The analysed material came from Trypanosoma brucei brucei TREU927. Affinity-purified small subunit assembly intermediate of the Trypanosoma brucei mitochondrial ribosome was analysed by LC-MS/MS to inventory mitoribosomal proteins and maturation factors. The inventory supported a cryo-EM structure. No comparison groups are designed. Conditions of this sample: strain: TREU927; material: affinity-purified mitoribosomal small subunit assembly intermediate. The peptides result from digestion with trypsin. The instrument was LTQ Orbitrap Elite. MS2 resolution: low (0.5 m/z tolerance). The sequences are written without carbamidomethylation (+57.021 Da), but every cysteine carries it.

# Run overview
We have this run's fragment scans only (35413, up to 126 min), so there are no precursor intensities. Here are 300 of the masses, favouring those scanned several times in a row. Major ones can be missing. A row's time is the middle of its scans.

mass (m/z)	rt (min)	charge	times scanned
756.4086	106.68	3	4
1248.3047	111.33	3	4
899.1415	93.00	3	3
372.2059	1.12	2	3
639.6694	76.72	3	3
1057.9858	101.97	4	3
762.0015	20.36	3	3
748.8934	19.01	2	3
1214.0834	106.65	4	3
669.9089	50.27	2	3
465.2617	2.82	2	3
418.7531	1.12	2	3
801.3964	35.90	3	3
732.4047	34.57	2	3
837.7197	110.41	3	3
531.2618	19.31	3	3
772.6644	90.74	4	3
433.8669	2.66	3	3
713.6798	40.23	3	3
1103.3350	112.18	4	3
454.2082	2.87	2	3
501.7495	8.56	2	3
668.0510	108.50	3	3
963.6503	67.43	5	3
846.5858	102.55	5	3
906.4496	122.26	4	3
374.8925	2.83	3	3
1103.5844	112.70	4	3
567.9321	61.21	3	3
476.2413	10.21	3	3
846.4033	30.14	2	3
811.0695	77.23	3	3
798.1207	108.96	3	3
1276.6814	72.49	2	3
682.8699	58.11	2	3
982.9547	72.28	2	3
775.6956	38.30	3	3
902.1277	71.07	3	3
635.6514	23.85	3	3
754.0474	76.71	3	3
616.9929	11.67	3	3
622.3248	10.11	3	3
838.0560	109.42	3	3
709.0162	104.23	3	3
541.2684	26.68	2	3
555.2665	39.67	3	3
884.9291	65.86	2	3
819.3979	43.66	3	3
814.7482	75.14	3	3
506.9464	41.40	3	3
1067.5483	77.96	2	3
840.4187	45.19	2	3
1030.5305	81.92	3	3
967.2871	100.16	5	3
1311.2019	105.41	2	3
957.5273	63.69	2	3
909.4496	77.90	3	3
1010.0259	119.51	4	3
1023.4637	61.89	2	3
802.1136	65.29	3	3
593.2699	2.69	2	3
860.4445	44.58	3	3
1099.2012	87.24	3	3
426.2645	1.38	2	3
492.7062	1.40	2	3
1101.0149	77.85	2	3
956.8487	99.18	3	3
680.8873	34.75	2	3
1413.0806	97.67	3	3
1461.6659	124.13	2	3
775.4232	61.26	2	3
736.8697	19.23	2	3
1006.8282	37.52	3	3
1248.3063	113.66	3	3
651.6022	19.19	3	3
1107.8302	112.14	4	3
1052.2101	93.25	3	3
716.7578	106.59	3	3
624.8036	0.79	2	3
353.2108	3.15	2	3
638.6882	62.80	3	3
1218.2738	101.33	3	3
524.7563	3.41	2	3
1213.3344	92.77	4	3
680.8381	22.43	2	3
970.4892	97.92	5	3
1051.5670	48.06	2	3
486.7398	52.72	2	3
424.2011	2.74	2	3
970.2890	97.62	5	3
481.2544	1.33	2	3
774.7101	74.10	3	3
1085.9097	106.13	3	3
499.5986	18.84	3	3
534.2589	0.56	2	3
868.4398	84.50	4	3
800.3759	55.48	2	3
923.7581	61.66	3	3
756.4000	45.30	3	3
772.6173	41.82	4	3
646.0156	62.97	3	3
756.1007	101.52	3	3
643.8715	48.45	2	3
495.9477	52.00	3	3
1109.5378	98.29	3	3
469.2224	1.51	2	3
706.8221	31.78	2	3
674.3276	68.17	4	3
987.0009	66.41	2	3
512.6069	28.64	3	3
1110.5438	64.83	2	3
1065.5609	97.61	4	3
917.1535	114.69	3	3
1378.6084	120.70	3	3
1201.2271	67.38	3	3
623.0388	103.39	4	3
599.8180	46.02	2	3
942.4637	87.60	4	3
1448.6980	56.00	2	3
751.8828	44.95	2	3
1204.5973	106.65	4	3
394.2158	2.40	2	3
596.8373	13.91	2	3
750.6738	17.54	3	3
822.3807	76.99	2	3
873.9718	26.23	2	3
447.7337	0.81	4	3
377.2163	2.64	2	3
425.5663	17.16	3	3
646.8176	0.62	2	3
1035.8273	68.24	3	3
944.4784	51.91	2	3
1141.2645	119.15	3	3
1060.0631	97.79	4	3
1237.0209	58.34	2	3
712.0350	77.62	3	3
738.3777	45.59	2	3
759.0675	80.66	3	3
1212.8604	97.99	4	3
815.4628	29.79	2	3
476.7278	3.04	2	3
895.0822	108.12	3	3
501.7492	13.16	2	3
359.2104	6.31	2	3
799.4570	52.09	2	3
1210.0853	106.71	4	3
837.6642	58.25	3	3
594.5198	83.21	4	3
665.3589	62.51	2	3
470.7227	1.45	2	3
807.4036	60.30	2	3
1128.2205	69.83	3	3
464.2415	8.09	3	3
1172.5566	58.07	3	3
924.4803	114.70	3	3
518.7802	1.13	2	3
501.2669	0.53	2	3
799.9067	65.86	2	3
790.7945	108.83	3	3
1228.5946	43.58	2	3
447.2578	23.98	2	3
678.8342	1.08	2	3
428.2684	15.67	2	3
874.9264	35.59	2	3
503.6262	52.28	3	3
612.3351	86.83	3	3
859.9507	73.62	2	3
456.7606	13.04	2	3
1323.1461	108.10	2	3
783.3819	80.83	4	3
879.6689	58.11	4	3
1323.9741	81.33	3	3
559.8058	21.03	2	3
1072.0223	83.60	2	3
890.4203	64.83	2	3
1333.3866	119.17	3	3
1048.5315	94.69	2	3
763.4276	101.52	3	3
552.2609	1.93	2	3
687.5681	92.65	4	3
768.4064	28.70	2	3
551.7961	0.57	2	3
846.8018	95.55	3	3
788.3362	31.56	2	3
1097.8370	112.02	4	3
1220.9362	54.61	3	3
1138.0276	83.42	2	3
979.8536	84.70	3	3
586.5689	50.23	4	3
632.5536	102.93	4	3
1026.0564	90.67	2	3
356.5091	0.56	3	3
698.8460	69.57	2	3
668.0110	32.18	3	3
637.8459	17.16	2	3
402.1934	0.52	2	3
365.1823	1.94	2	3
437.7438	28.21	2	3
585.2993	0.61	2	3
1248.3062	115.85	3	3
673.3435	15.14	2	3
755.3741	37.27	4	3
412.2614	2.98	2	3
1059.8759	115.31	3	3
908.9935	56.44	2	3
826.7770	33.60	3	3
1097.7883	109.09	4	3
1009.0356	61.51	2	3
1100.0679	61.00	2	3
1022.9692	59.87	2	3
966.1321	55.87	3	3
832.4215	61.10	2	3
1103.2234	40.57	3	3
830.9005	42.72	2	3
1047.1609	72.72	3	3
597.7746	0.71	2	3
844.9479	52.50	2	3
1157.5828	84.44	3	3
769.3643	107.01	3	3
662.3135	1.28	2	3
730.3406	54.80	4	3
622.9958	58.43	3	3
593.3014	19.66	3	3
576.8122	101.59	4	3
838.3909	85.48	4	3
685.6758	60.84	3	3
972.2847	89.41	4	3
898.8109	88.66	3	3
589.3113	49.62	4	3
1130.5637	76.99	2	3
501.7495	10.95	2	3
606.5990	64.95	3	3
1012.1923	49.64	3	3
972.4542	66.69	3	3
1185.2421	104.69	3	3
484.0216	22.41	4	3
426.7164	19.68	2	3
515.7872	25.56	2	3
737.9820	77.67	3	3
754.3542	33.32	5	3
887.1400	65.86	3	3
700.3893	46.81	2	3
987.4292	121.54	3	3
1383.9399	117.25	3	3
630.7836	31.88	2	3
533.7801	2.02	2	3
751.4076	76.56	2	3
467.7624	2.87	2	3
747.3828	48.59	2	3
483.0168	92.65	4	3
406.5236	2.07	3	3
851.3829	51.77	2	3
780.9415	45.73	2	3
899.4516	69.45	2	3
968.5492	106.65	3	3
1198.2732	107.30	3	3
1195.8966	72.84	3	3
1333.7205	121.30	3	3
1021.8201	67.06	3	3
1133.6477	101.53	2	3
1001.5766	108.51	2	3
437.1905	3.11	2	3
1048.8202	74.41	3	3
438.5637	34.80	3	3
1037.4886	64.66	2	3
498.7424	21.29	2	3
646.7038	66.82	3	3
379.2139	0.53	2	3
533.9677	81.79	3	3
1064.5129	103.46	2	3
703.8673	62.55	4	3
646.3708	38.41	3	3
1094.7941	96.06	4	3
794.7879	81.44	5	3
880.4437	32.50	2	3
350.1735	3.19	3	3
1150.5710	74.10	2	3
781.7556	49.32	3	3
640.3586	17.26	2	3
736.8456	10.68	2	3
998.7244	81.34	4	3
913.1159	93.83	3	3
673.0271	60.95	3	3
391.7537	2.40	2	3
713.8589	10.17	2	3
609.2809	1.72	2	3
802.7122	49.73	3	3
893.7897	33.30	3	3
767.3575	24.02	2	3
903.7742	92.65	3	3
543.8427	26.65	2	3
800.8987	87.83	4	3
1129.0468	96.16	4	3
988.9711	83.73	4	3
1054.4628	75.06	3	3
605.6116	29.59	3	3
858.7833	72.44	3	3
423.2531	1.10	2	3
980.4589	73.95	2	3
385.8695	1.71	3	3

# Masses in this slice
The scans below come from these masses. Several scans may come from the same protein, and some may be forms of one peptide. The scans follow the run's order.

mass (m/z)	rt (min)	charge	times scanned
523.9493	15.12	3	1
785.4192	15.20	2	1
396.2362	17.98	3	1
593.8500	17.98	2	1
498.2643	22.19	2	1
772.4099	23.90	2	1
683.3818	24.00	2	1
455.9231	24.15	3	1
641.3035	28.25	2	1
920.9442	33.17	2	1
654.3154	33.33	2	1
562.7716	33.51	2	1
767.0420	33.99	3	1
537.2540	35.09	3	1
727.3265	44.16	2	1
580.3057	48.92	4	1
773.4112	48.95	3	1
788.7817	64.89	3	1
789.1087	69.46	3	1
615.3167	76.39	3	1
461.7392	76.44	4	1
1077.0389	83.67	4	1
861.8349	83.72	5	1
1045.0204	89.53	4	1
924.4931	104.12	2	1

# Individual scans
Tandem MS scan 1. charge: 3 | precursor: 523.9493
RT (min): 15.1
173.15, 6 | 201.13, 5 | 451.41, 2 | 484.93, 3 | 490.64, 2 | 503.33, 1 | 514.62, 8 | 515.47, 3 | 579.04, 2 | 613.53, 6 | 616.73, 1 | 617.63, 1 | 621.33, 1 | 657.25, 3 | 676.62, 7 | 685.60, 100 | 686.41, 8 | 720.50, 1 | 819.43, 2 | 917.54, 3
Ions assigned: 484.93 [y9++]; 613.53 [y12++ +GSI]; 657.25 [y13++ +S]; 685.60 [y14++ +G]; 201.13 [b2+ +TV]; 173.15 [a2+]
Putative IDs:
* TVGSGSIGQVHSATLR, probability 90%

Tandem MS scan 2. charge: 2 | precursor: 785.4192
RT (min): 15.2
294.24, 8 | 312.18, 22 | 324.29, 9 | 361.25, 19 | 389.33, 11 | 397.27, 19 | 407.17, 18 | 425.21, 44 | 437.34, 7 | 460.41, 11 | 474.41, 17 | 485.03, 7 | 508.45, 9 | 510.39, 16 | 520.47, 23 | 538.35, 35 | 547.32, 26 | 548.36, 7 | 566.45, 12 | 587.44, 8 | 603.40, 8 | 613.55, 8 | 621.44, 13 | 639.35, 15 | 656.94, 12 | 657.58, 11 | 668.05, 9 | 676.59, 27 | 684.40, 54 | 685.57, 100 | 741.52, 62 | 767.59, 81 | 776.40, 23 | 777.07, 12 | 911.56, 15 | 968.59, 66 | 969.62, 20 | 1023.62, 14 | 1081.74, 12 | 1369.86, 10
Same neutral mass as scan 1, in a different charge state and at about the same time. The peaks in common include that scan's y9++, y12++, y13++ and y14++.
Ions assigned: 389.33 [y3+ +TLR]; 460.41 [y4+ +A]; 547.32 [y5+ +S]; 684.40 [y6+ +H]; 911.56 [y8+ +QV]; 968.59 [y9+ +G]; 485.03 [y9++]; 1081.74 [y10+ +I]; 613.55 [y12++ +GS]; 656.94 [y13++ +S]; 1369.86 [y14+ +G]; 685.57 [y14++]; 1023.62 [b11+]; 676.59 [y14-H2O++]; 776.40 [parent-H2O++]; 548.36 [y5+ M+1]; 969.62 [y9+ M+1]
Putative IDs:
* TVGSGSIGQVHSATLR, probability 99%

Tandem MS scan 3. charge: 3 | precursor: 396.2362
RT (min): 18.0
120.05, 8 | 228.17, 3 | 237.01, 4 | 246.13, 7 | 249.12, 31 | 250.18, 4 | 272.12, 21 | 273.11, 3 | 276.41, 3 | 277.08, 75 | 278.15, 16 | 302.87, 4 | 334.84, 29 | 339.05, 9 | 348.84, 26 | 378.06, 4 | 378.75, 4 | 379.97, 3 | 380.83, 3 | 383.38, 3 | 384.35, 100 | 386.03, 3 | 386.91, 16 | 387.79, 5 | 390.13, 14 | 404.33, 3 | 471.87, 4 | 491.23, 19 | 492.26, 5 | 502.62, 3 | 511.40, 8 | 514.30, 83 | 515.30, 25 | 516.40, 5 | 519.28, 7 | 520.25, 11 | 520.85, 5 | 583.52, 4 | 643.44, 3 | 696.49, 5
Ions assigned: 404.33 [y3+ +TQR]; 491.23 [y4+ +S]; 302.87 [y5++ +L]; 471.87 [y8++ +KPL]; 520.25 [y9++ +P]; 583.52 [b5+]; 696.49 [b6+ +L]; 348.84 [b6++]; 511.40 [y9-H2O++]; 492.26 [y4+ M+1]
Putative IDs:
* FPKPLLSTQR, probability 99%

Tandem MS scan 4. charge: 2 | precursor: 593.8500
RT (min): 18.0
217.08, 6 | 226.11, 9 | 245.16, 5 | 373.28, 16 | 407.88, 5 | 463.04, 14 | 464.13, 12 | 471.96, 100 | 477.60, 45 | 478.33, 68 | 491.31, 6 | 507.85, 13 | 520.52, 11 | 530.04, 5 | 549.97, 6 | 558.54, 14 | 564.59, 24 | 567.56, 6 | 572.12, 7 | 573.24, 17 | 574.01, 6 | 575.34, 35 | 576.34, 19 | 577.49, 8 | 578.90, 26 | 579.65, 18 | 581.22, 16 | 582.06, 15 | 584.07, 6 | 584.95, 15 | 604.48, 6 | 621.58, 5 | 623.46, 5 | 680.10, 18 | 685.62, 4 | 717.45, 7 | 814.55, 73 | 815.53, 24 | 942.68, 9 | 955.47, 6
The same neutral mass as scan 3, in a different charge state and at about the same time. Recurring here: that scan's y4+, y8++ and y9++.
Ions assigned: 491.31 [y4+]; 604.48 [y5+ +L]; 717.45 [y6+ +L]; 814.55 [y7+ +P]; 407.88 [y7++]; 942.68 [y8+ +K]; 471.96 [y8++]; 520.52 [y9++ +P]; 245.16 [b2+ +FP]; 373.28 [b3+ +K]; 463.04 [y8-H2O++]; 217.08 [a2+]; 584.95 [parent-H2O++]; 815.53 [y7+ M+1]
Putative IDs:
* FPKPLLSTQR, probability 99%

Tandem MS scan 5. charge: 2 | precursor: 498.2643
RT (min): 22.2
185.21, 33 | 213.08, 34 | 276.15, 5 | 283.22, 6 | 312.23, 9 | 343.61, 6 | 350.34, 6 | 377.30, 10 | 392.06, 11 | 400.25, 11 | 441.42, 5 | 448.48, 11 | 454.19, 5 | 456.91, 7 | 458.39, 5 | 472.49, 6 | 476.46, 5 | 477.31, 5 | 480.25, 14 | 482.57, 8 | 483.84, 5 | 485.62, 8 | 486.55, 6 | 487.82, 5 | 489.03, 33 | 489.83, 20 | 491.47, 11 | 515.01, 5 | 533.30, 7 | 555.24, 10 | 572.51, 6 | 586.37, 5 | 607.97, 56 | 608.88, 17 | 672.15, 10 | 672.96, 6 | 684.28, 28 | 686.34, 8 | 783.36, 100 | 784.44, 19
Ions assigned: 454.19 [y3+ +FCK]; 555.24 [y4+ +T]; 684.28 [y5+ +E]; 783.36 [y6+ +V]; 392.06 [y6++]; 213.08 [b2+ +VL]; 312.23 [b3+ +V]; 185.21 [a2+]; 489.03 [parent-H2O++]; 784.44 [y6+ M+1]
Putative IDs:
* VLVETFCK, probability 90%

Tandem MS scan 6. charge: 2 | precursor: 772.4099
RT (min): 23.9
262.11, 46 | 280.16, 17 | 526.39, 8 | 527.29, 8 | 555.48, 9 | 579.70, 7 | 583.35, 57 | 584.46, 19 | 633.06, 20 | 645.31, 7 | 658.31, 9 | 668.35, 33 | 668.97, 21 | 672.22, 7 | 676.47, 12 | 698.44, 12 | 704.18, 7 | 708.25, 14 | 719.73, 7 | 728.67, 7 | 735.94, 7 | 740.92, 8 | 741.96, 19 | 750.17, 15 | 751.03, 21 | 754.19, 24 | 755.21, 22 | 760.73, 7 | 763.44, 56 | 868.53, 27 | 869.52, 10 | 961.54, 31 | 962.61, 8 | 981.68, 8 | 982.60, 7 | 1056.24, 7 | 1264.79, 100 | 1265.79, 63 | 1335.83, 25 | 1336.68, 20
Ions assigned: 526.39 [y4+]; 583.35 [y5+ +G]; 698.44 [y6+ +D]; 868.53 [y8+ +VA]; 981.68 [y9+ +L]; 1264.79 [y11+ +PW]; 633.06 [y11++]; 1335.83 [y12+ +A]; 668.35 [y12++]; 704.18 [y13++ +A]; 280.16 [b3+ +HAA]; 676.47 [b6+ +PWL]; 961.54 [b9+ +VAD]; 262.11 [b3-H2O+]; 658.31 [b6-H2O+]; 763.44 [parent-H2O++]; 584.46 [y5+ M+1]; 869.52 [y8+ M+1]; 962.61 [b9+ M+1]; 1265.79 [y11+ M+1]; 1336.68 [y12+ M+1]
Putative IDs:
* HAAPWLVADGHLTR, probability 99%

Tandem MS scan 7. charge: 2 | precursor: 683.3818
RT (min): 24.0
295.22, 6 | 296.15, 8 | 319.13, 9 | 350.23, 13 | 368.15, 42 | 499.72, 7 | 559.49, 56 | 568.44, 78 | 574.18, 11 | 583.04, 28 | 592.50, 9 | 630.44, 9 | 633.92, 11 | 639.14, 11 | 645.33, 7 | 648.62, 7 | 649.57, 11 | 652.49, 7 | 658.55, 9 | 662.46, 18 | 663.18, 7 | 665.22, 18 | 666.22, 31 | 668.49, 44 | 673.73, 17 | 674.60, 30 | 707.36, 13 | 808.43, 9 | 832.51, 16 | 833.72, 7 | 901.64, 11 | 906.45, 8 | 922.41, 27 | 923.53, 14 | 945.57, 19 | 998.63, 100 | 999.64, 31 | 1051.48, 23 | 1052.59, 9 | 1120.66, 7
Ions assigned: 901.64 [y8+]; 998.63 [y9+ +P]; 499.72 [y9++]; 568.44 [y10++ +H]; 633.92 [y11++ +M]; 368.15 [b3+ +VMH]; 906.45 [b8+]; 1120.66 [b10+ +TI]; 559.49 [y10-H2O++]; 350.23 [b3-H2O+]; 674.60 [parent-H2O++]; 999.64 [y9+ M+1]
Putative IDs:
* VMHPNVVETIVK, probability 99%

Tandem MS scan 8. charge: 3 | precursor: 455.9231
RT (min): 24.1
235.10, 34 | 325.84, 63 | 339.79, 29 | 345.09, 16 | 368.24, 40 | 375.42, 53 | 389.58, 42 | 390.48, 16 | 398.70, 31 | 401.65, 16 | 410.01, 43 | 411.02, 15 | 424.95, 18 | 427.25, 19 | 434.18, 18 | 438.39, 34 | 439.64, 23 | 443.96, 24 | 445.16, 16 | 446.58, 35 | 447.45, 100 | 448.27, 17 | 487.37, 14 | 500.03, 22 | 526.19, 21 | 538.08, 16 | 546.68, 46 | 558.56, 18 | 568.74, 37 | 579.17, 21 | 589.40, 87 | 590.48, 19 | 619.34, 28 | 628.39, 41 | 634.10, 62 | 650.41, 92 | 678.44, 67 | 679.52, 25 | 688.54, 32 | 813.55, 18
Same neutral mass as scan 7, at another charge and at about the same time. Shared peaks include scan 7's b3+, y9++, y10++ and y11++.
Ions assigned: 589.40 [y5+]; 688.54 [y6+ +V]; 345.09 [y6++]; 500.03 [y9++ +PNV]; 568.74 [y10++ +H]; 634.10 [y11++ +M]; 368.24 [b3+ +VMH]; 579.17 [b5+ +PN]; 678.44 [b6+ +V]; 339.79 [b6++]; 389.58 [b7++ +V]; 590.48 [y5+ M+1]; 679.52 [b6+ M+1]
Putative IDs:
* VMHPNVVETIVK, probability 99%

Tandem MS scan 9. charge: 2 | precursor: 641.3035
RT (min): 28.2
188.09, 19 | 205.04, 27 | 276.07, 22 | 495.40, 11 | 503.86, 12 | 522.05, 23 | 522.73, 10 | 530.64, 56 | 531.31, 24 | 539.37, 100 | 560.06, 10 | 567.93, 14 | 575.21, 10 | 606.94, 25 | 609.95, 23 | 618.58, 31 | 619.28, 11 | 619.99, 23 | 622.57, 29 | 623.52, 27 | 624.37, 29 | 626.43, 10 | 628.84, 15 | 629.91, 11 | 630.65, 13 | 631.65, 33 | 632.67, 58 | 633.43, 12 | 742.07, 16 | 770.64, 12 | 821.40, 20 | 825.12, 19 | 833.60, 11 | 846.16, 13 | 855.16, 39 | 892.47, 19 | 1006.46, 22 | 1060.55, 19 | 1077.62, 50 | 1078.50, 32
Ions assigned: 205.04 [y1+ +W]; 276.07 [y2+ +A]; 575.21 [y5+ +NAN]; 821.40 [b7+]; 892.47 [b8+ +A]; 1006.46 [b9+ +N]; 503.86 [b9++]; 1077.62 [b10+ +A]; 539.37 [b10++]; 1060.55 [b10-NH3+]; 632.67 [parent-H2O++]; 1078.50 [b10+ M+1]
Putative IDs:
* NENVHLNANAW, probability 99%

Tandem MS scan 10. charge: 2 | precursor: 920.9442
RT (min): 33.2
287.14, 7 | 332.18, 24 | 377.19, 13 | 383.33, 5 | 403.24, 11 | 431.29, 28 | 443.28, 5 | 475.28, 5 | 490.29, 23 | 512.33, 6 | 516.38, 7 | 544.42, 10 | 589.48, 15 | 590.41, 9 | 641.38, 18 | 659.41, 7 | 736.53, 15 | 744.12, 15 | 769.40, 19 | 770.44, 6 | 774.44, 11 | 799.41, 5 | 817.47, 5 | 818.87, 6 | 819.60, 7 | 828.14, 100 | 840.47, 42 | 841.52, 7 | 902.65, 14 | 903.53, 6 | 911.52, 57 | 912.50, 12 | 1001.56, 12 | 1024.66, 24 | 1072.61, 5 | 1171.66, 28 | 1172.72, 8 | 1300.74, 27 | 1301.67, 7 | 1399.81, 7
Ions assigned: 383.33 [y3+ +HAR]; 512.33 [y4+ +E]; 641.38 [y5+ +E]; 769.40 [y6+ +Q]; 840.47 [y7+ +A]; 911.52 [y8+ +A]; 1024.66 [y9+ +L]; 1171.66 [y10+ +F]; 1300.74 [y11+ +E]; 1399.81 [y12+ +V]; 744.12 [y13++ +S]; 828.14 [y15++ +PA]; 817.47 [b8+]; 1001.56 [b10+ +LA]; 1072.61 [b11+ +A]; 799.41 [b8-H2O+]; 770.44 [y6+ M+1]; 841.52 [y7+ M+1]
Putative IDs:
* GEPASVEFLAAQEEHAR, probability 99%

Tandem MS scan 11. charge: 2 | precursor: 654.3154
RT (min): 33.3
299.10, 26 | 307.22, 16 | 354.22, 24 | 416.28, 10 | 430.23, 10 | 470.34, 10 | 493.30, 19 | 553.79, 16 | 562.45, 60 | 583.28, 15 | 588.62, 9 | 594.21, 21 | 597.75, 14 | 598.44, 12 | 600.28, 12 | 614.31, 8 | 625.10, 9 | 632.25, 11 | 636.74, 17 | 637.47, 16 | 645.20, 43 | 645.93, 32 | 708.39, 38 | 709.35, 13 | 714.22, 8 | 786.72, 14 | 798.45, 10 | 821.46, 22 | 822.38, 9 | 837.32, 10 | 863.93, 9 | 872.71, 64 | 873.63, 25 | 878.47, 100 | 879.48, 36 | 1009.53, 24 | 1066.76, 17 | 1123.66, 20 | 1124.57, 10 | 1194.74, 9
Ions assigned: 307.22 [y2+ +CK]; 493.30 [y3+ +W]; 594.21 [y4+ +T]; 708.39 [y5+ +N]; 821.46 [y6+ +L]; 878.47 [y7+ +G]; 1009.53 [y8+ +M]; 1123.66 [y9+ +N]; 562.45 [y9++]; 1194.74 [y10+ +A]; 597.75 [y10++]; 299.10 [b3+ +IAN]; 430.23 [b4+ +M]; 600.28 [b6+ +GL]; 714.22 [b7+ +N]; 470.34 [b5-NH3+]; 583.28 [b6-NH3+]; 798.45 [b8-NH3+]; 645.20 [parent-H2O++]; 709.35 [y5+ M+1]; 822.38 [y6+ M+1]; 879.48 [y7+ M+1]; 1124.57 [y9+ M+1]
Putative IDs:
* IANMGLNTWCK, probability 99%

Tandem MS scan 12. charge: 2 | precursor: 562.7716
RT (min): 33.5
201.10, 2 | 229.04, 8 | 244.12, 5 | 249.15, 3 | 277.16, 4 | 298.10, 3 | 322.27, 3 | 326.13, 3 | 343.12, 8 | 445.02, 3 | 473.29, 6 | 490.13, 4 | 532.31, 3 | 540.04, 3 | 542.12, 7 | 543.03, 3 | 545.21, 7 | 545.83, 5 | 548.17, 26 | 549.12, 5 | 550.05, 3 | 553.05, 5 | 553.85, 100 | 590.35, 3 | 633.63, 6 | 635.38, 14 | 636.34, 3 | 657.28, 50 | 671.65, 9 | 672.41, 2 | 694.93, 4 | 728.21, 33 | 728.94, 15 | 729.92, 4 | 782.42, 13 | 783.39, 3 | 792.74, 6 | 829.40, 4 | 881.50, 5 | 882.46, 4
Ions assigned: 322.27 [y2+ +FR]; 548.17 [y4+ +PE]; 635.38 [y5+ +S]; 782.42 [y6+ +F]; 881.50 [y7+ +V]; 244.12 [b2+ +QD]; 343.12 [b3+ +V]; 326.13 [b3-NH3+]; 473.29 [b4-NH3+]; 657.28 [b6-NH3+]; 553.85 [parent-H2O++]; 549.12 [y4+ M+1]; 636.34 [y5+ M+1]; 783.39 [y6+ M+1]
Putative IDs:
* QDVFSPEFR, probability 99%

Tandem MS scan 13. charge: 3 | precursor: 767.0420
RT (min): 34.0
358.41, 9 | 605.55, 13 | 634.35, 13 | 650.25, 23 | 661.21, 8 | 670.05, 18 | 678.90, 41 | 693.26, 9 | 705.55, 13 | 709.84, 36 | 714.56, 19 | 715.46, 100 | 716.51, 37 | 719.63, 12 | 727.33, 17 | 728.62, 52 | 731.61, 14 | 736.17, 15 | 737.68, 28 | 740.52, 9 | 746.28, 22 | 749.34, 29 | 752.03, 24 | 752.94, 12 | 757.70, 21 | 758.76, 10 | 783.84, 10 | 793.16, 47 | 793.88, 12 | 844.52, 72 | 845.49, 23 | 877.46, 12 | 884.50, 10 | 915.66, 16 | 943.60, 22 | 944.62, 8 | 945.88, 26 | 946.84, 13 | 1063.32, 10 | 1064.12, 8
Ions assigned: -
Putative IDs: unknown

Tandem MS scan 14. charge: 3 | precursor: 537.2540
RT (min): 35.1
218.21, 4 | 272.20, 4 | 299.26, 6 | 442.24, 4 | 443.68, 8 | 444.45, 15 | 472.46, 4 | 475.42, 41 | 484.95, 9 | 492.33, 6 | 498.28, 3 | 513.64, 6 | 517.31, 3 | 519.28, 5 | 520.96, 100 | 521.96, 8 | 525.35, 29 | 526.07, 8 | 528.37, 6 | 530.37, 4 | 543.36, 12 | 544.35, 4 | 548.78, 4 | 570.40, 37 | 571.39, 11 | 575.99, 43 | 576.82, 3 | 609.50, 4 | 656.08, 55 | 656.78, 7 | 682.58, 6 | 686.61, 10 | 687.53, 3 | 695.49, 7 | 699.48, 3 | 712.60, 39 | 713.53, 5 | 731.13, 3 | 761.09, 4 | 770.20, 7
Ions assigned: 575.99 [y10++]; 656.08 [y11++ +C]; 712.60 [y12++ +L]; 475.42 [y12+++]; 442.24 [b4-H2O+]; 272.20 [a3+]
Putative IDs:
* ADLCCDALLSMGKR, probability 60%

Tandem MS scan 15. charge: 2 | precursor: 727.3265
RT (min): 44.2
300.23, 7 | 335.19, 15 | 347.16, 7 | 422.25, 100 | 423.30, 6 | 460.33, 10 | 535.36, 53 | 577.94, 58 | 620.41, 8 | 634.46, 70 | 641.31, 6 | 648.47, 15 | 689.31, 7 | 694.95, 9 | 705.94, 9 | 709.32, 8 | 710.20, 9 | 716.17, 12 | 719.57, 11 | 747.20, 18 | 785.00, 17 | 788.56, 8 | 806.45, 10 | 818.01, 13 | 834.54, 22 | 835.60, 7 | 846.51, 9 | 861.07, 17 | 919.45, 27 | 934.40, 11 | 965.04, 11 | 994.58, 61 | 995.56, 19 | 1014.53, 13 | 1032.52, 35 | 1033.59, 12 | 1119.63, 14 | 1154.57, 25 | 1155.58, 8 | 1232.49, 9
Ions assigned: 335.19 [y3+ +MGK]; 422.25 [y4+ +S]; 535.36 [y5+ +L]; 648.47 [y6+ +L]; 719.57 [y7+ +A]; 834.54 [y8+ +D]; 994.58 [y9+ +C]; 1154.57 [y10+ +C]; 577.94 [y10++]; 634.46 [y11++ +L]; 300.23 [b3+ +ADL]; 460.33 [b4+ +C]; 620.41 [b5+ +C]; 806.45 [b7+ +DA]; 919.45 [b8+ +L]; 1032.52 [b9+ +L]; 1119.63 [b10+ +S]; 1014.53 [b9-H2O+]; 423.30 [y4+ M+1]; 835.60 [y8+ M+1]; 995.56 [y9+ M+1]; 1033.59 [b9+ M+1]; 1155.58 [y10+ M+1]
Putative IDs:
* ADLCCDALLSMGK, probability 99%

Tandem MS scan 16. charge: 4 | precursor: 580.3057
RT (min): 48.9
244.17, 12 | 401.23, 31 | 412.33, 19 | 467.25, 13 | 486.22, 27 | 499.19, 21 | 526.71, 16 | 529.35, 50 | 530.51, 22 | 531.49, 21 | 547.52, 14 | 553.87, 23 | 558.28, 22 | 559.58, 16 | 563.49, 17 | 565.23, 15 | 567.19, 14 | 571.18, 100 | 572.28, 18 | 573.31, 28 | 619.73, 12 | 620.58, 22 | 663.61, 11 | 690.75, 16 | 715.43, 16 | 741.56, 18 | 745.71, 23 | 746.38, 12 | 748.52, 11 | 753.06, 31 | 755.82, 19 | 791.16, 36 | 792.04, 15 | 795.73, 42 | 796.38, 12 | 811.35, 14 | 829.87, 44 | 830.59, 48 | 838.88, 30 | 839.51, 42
Ions assigned: 401.23 [y3+ +ILR]; 529.35 [y4+ +Q]; 486.22 [y12+++]; 748.52 [b6+]; 745.71 [b12++]; 795.73 [b13++ +V]; 838.88 [b14++ +S]; 829.87 [b14-H2O++]; 530.51 [y4+ M+1]
Putative IDs:
* KLYDEVDTHPYEVSLQILR, probability 90%

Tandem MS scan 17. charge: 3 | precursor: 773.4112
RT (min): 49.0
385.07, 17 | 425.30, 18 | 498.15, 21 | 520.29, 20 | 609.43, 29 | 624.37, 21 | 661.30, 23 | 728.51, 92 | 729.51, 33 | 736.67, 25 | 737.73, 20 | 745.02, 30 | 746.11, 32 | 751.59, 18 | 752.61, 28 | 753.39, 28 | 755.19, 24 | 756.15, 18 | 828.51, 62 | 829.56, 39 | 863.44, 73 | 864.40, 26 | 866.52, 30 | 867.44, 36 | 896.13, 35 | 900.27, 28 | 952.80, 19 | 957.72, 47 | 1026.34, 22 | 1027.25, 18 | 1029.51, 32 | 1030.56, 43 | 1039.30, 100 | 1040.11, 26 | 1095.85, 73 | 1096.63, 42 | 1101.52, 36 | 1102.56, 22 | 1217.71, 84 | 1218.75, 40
Ions assigned: 729.51 [y6+]; 828.51 [y7+ +V]; 1217.71 [y10+ +PYE]; 609.43 [y10++]; 728.51 [y12++ +TH]; 900.27 [y15++ +EVD]; 1039.30 [y17++ +YD]; 1095.85 [y18++ +L]; 520.29 [b4+]; 863.44 [b7+ +EVD]; 1101.52 [b9+ +TH]; 746.11 [b12++ +PYE]; 624.37 [y5-H2O+]; 957.72 [y16++ or y8+]; 829.56 [y7+ M+1]; 864.40 [b7+ M+1]; 1102.56 [b9+ M+1]; 1218.75 [y10+ M+1]
Putative IDs:
* KLYDEVDTHPYEVSLQILR, probability 90%

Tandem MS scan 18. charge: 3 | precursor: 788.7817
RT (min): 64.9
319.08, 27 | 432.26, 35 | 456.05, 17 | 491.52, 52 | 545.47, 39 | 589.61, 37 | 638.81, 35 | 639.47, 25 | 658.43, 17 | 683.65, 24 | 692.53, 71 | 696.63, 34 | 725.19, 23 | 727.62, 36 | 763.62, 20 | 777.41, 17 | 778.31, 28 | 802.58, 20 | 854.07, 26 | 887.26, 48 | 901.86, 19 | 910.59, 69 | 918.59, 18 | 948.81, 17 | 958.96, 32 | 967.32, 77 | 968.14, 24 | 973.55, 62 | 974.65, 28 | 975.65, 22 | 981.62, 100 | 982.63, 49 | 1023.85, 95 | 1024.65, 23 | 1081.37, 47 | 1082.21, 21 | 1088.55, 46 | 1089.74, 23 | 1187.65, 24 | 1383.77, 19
Ions assigned: 319.08 [y3+ +DGK]; 432.26 [y4+ +L]; 545.47 [y5+ +L]; 658.43 [y6+ +L]; 802.58 [y8+ +GS]; 973.55 [y10+ +GN]; 1088.55 [y11+ +D]; 1187.65 [y12+ +V]; 1383.77 [y14+ +PV]; 692.53 [y14++]; 727.62 [y15++ +A]; 763.62 [b7+]; 456.05 [b8++ +F]; 981.62 [b9+ +A]; 491.52 [b9++]; 589.61 [b11++ +PV]; 638.81 [b12++ +V]; 696.63 [b13++ +D]; 725.19 [b14++ +G]; 854.07 [b17++ +NGS]; 967.32 [b19++ +LL]; 1023.85 [b20++ +L]; 1081.37 [b21++ +D]; 901.86 [b18-H2O++ or b18-NH3++]; 910.59 [b8+ or b18++]; 974.65 [y10+ M+1]; 982.63 [b9+ M+1]; 1089.74 [y11+ M+1]
Putative IDs:
* TRPVLPVFAPVVDGNGSLLLDGK, probability 99%

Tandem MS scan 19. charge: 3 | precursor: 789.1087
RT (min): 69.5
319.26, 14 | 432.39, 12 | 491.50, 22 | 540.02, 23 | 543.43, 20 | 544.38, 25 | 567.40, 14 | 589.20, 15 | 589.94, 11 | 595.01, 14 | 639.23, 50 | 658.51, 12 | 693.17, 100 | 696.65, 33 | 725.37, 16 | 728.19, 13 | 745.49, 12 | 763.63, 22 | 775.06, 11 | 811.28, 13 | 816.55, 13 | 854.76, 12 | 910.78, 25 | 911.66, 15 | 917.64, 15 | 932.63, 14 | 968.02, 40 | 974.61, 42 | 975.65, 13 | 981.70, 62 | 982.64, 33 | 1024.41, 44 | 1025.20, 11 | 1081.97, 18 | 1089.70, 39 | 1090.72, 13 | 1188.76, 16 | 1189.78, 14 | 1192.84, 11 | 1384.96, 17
Relative to scan 18, the neutral mass is about 0.98 Da heavier. Recurring here: scan 18's b9+, b9++, b12++, b13++, b14++, y3+, y4+ and y6+.
Ions assigned: 319.26 [y3+ +DGK]; 432.39 [y4+ +L]; 658.51 [y6+ +LL]; 745.49 [y7+ +S]; 917.64 [y9+ +N(deam)G]; 974.61 [y10+ +G]; 1089.70 [y11+ +D]; 1188.76 [y12+ +V]; 595.01 [y12++]; 1384.96 [y14+ +PV]; 693.17 [y14++]; 567.40 [b5+]; 763.63 [b7+ +PV]; 910.78 [b8+ +F]; 981.70 [b9+ +A]; 491.50 [b9++]; 540.02 [b10++ +P]; 639.23 [b12++ +VV]; 696.65 [b13++ +D]; 725.37 [b14++ +G]; 811.28 [b16++ +N(deam)G]; 854.76 [b17++ +S]; 968.02 [b19++ +LL]; 1024.41 [b20++ +L]; 1081.97 [b21++ +D]; 911.66 [b8+ M+1]; 975.65 [y10+ M+1]; 982.64 [b9+ M+1]; 1090.72 [y11+ M+1]; 1189.78 [y12+ M+1]
Putative IDs:
* TRPVLPVFAPVVDGN(deam)GSLLLDGK, probability 95%

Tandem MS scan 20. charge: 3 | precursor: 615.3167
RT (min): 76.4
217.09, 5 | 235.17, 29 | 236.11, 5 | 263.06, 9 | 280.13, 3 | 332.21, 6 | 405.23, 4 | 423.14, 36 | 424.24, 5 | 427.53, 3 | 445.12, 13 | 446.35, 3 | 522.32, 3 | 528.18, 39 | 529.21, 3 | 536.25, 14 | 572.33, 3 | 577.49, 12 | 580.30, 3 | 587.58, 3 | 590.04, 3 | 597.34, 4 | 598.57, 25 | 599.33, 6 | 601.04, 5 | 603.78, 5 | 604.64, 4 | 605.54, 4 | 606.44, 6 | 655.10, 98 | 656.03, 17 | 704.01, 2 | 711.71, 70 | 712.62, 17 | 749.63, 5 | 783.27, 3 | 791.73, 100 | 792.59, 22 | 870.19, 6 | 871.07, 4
Ions assigned: 598.57 [y10++]; 655.10 [y11++ +I]; 711.71 [y12++ +I]; 791.73 [y13++ +C]; 528.18 [y13+++]; 263.06 [b2+ +DF]; 423.14 [b3+ +C]; 536.25 [b4+ +I]; 235.17 [a2+]; 424.24 [b3+ M+1]
Putative IDs:
* DFCIINTLASFLHHR, probability 90%

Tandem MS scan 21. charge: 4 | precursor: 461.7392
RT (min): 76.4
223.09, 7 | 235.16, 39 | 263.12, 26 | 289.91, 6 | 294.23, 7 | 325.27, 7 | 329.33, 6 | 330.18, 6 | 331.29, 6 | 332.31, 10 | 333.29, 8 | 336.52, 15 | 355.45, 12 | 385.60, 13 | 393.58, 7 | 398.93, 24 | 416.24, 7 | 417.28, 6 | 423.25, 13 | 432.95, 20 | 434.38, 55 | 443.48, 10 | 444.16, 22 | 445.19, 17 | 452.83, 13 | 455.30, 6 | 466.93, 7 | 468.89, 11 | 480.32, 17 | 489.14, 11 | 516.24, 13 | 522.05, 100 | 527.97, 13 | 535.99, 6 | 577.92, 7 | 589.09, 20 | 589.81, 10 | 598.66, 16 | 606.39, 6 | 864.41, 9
Same neutral mass as scan 20, in a different charge state and at about the same time. Shared peaks include scan 20's b2+, b3+, y10++ and y13+++.
Ions assigned: 398.93 [y6++]; 434.38 [y7++ +A]; 289.91 [y7+++]; 598.66 [y10++ +NTL]; 527.97 [y13+++ +CII]; 263.12 [b2+ +DF]; 423.25 [b3+ +C]; 864.41 [b7+]; 432.95 [b7++]; 489.14 [b8++ +L]; 294.23 [y2-H2O+]; 522.05 [y13-H2O+++]; 480.32 [b8-H2O++]; 235.16 [a2+]; 355.45 [y5++ or y9-H2O+++]
Putative IDs:
* DFCIINTLASFLHHR, probability 99%

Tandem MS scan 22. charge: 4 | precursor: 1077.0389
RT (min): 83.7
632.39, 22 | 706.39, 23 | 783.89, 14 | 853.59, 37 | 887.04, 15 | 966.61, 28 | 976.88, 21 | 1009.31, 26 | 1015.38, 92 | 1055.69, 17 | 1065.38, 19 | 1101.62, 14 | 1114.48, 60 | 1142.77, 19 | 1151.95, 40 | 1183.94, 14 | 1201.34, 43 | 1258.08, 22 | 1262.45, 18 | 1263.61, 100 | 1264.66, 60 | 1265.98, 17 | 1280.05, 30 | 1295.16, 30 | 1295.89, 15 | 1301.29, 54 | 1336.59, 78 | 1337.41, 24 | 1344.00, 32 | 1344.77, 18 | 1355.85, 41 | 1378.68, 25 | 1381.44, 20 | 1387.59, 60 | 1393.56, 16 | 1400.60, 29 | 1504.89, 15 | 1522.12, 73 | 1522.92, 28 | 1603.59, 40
Ions assigned: 706.39 [y6+]; 853.59 [y7+ +F]; 966.61 [y8+ +I]; 1263.61 [y11+ +PAE]; 1378.68 [y12+ +D]; 1101.62 [b9+]; 1280.05 [b21++]; 1336.59 [b22++ +L]; 1400.60 [b23++ +Q]; 1522.12 [b25++ +QD]; 1151.95 [b29+++]; 1344.00 [b34+++]; 632.39 [b5-NH3+ or y11++]; 1301.29 [y33+++ or b33+++]; 1264.66 [y11+ M+1]
Putative IDs:
* KLYDEVDTHPYEVSLQILREELQQDPAEIFSTIEEK, probability 90%

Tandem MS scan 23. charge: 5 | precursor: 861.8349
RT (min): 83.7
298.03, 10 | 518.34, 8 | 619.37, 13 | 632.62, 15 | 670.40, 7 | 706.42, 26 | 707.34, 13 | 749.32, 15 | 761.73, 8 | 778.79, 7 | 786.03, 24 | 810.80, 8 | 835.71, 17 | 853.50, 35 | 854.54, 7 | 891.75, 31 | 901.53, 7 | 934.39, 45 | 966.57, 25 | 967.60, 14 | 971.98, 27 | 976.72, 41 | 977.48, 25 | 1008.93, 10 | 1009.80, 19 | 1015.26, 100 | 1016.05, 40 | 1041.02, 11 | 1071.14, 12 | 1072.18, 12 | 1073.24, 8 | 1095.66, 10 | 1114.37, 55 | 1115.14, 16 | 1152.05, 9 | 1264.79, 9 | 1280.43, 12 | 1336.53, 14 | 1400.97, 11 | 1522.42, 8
The same neutral mass as scan 22, at another charge and at about the same time. The peaks in common include scan 22's b22++, b29+++, y6+, y7+ and y8+.
Ions assigned: 518.34 [y4+]; 619.37 [y5+ +T]; 706.42 [y6+ +S]; 853.50 [y7+ +F]; 966.57 [y8+ +I]; 1095.66 [y9+ +E]; 632.62 [y11++ +PA]; 810.80 [b20+++]; 1336.53 [b22++ +EL]; 976.72 [b24+++ +QQ]; 1015.26 [b25+++ +D]; 1071.14 [b27+++ +PA]; 1114.37 [b28+++ +E]; 1152.05 [b29+++ +I]; 707.34 [y6+ M+1]; 854.54 [y7+ M+1]; 967.60 [y8+ M+1]
Putative IDs:
* KLYDEVDTHPYEVSLQILREELQQDPAEIFSTIEEK, probability 90%

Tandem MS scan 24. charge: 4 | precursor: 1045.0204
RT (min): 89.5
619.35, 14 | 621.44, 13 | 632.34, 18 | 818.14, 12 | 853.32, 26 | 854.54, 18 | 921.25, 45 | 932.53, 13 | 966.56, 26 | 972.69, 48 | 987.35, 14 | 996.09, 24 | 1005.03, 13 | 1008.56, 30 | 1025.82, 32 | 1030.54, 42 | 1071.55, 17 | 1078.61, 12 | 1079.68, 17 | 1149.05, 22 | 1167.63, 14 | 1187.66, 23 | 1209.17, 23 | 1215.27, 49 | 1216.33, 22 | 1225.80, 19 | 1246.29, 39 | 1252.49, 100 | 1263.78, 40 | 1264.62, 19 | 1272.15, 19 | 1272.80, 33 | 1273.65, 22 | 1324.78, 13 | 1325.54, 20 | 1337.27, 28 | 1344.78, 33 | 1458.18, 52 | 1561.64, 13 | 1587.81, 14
Relative to scan 22, the neutral mass is about 128.07 Da lighter. The peaks in common include that scan's y7+, y8+ and y11+. Moved by the same mass, divided by the ion's charge: that scan's b22++ to 1272.15 (b21++ here), b25++ to 1458.18 (b24++ here).
Ions assigned: 619.35 [y5+]; 853.32 [y7+ +FS]; 966.56 [y8+ +I]; 1263.78 [y11+ +PAE]; 632.34 [y11++]; 818.14 [y14++ +QQD]; 1008.56 [b17++]; 1272.15 [b21++]; 1458.18 [b24++ +QQD]; 1071.55 [b27+++ +PAE]; 1078.61 [y9-NH3+]; 1344.78 [b34+++ or b11-H2O+]; 1264.62 [y11+ M+1]
Putative IDs:
* LYDEVDTHPYEVSLQILREELQQDPAEIFSTIEEK, probability 60%

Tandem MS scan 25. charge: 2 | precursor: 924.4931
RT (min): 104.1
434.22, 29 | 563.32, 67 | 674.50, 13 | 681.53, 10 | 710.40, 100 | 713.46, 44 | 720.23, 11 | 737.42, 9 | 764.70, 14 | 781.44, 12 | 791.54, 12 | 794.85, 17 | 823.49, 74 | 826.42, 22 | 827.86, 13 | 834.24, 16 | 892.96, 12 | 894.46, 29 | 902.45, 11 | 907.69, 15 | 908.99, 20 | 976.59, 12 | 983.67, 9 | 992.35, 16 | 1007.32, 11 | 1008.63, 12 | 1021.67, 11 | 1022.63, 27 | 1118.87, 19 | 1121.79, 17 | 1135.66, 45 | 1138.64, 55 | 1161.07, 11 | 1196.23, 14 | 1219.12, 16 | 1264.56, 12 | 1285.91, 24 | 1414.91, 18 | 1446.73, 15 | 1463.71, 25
Ions assigned: 434.22 [y3+ +CVR]; 563.32 [y4+ +E]; 710.40 [y5+ +F]; 823.49 [y6+ +I]; 894.46 [y7+ +A]; 1022.63 [y8+ +Q]; 1135.66 [y9+ +L]; 1463.71 [y12+ +TNI]; 713.46 [b7+]; 826.42 [b8+ +L]; 1138.64 [b11+ +QAI]; 1285.91 [b12+ +F]; 1414.91 [b13+ +E]; 1446.73 [y12-NH3+]; 1008.63 [b10-NH3+]; 1121.79 [b11-NH3+]
Putative IDs:
* DAVVTNILQAIFECVR, probability 90%

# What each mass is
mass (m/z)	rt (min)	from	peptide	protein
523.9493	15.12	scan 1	TVGSGSIGQVHSATLR	Protein kinase domain-containing protein (Q38AA0)
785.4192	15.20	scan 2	TVGSGSIGQVHSATLR	Protein kinase domain-containing protein (Q38AA0)
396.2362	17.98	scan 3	FPKPLLSTQR	Protein kinase domain-containing protein (Q38AA0)
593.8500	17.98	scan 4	FPKPLLSTQR	Protein kinase domain-containing protein (Q38AA0)
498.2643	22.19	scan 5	VLVETFCK	Protein kinase domain-containing protein (Q38AA0)
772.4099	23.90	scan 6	HAAPWLVADGHLTR	Protein kinase domain-containing protein (Q38AA0)
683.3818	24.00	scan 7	VMHPNVVETIVK	Protein kinase domain-containing protein (Q38AA0)
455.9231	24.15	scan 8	VMHPNVVETIVK	Protein kinase domain-containing protein (Q38AA0)
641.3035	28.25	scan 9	NENVHLNANAW	Protein kinase domain-containing protein (Q38AA0)
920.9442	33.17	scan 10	GEPASVEFLAAQEEHAR	Protein kinase domain-containing protein (Q38AA0)
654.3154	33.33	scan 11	IANMGLNTWCK	Protein kinase domain-containing protein (Q38AA0)
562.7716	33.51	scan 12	QDVFSPEFR	Protein kinase domain-containing protein (Q38AA0)
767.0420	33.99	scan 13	no label	-
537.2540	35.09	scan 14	ADLCCDALLSMGKR (uncertain)	Protein kinase domain-containing protein (Q38AA0), if the peptide is right
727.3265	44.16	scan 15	ADLCCDALLSMGK	Protein kinase domain-containing protein (Q38AA0)
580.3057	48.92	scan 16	KLYDEVDTHPYEVSLQILR	Protein kinase domain-containing protein (Q38AA0)
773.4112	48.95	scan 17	KLYDEVDTHPYEVSLQILR	Protein kinase domain-containing protein (Q38AA0)
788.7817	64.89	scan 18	TRPVLPVFAPVVDGNGSLLLDGK	Protein kinase domain-containing protein (Q38AA0)
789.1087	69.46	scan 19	TRPVLPVFAPVVDGN(deam)GSLLLDGK	Protein kinase domain-containing protein (Q38AA0)
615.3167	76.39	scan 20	DFCIINTLASFLHHR	Protein kinase domain-containing protein (Q38AA0)
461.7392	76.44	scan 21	DFCIINTLASFLHHR	Protein kinase domain-containing protein (Q38AA0)
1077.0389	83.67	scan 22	KLYDEVDTHPYEVSLQILREELQQDPAEIFSTIEEK	Protein kinase domain-containing protein (Q38AA0)
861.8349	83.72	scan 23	KLYDEVDTHPYEVSLQILREELQQDPAEIFSTIEEK	Protein kinase domain-containing protein (Q38AA0)
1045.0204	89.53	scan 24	LYDEVDTHPYEVSLQILREELQQDPAEIFSTIEEK (uncertain)	Protein kinase domain-containing protein (Q38AA0), if the peptide is right
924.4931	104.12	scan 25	DAVVTNILQAIFECVR	Protein kinase domain-containing protein (Q38AA0)

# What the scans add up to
- Scans 1, 2, 3, 4, 5, 6, 7, 8, 9, 10, 11, 12, 15, 16, 17, 18, 19, 20, 21, 22, 23 and 25: 15 peptides of Protein kinase domain-containing protein (Tb10.6k15.1800, Q38AA0). These scans cover residues 35-57, 124-132, 137-188, 198-224, 272-306, 309-319, 379-391, 419-434, 470-483 and 519-529 of its 529 residues. Scans 14 and 24 may belong here too.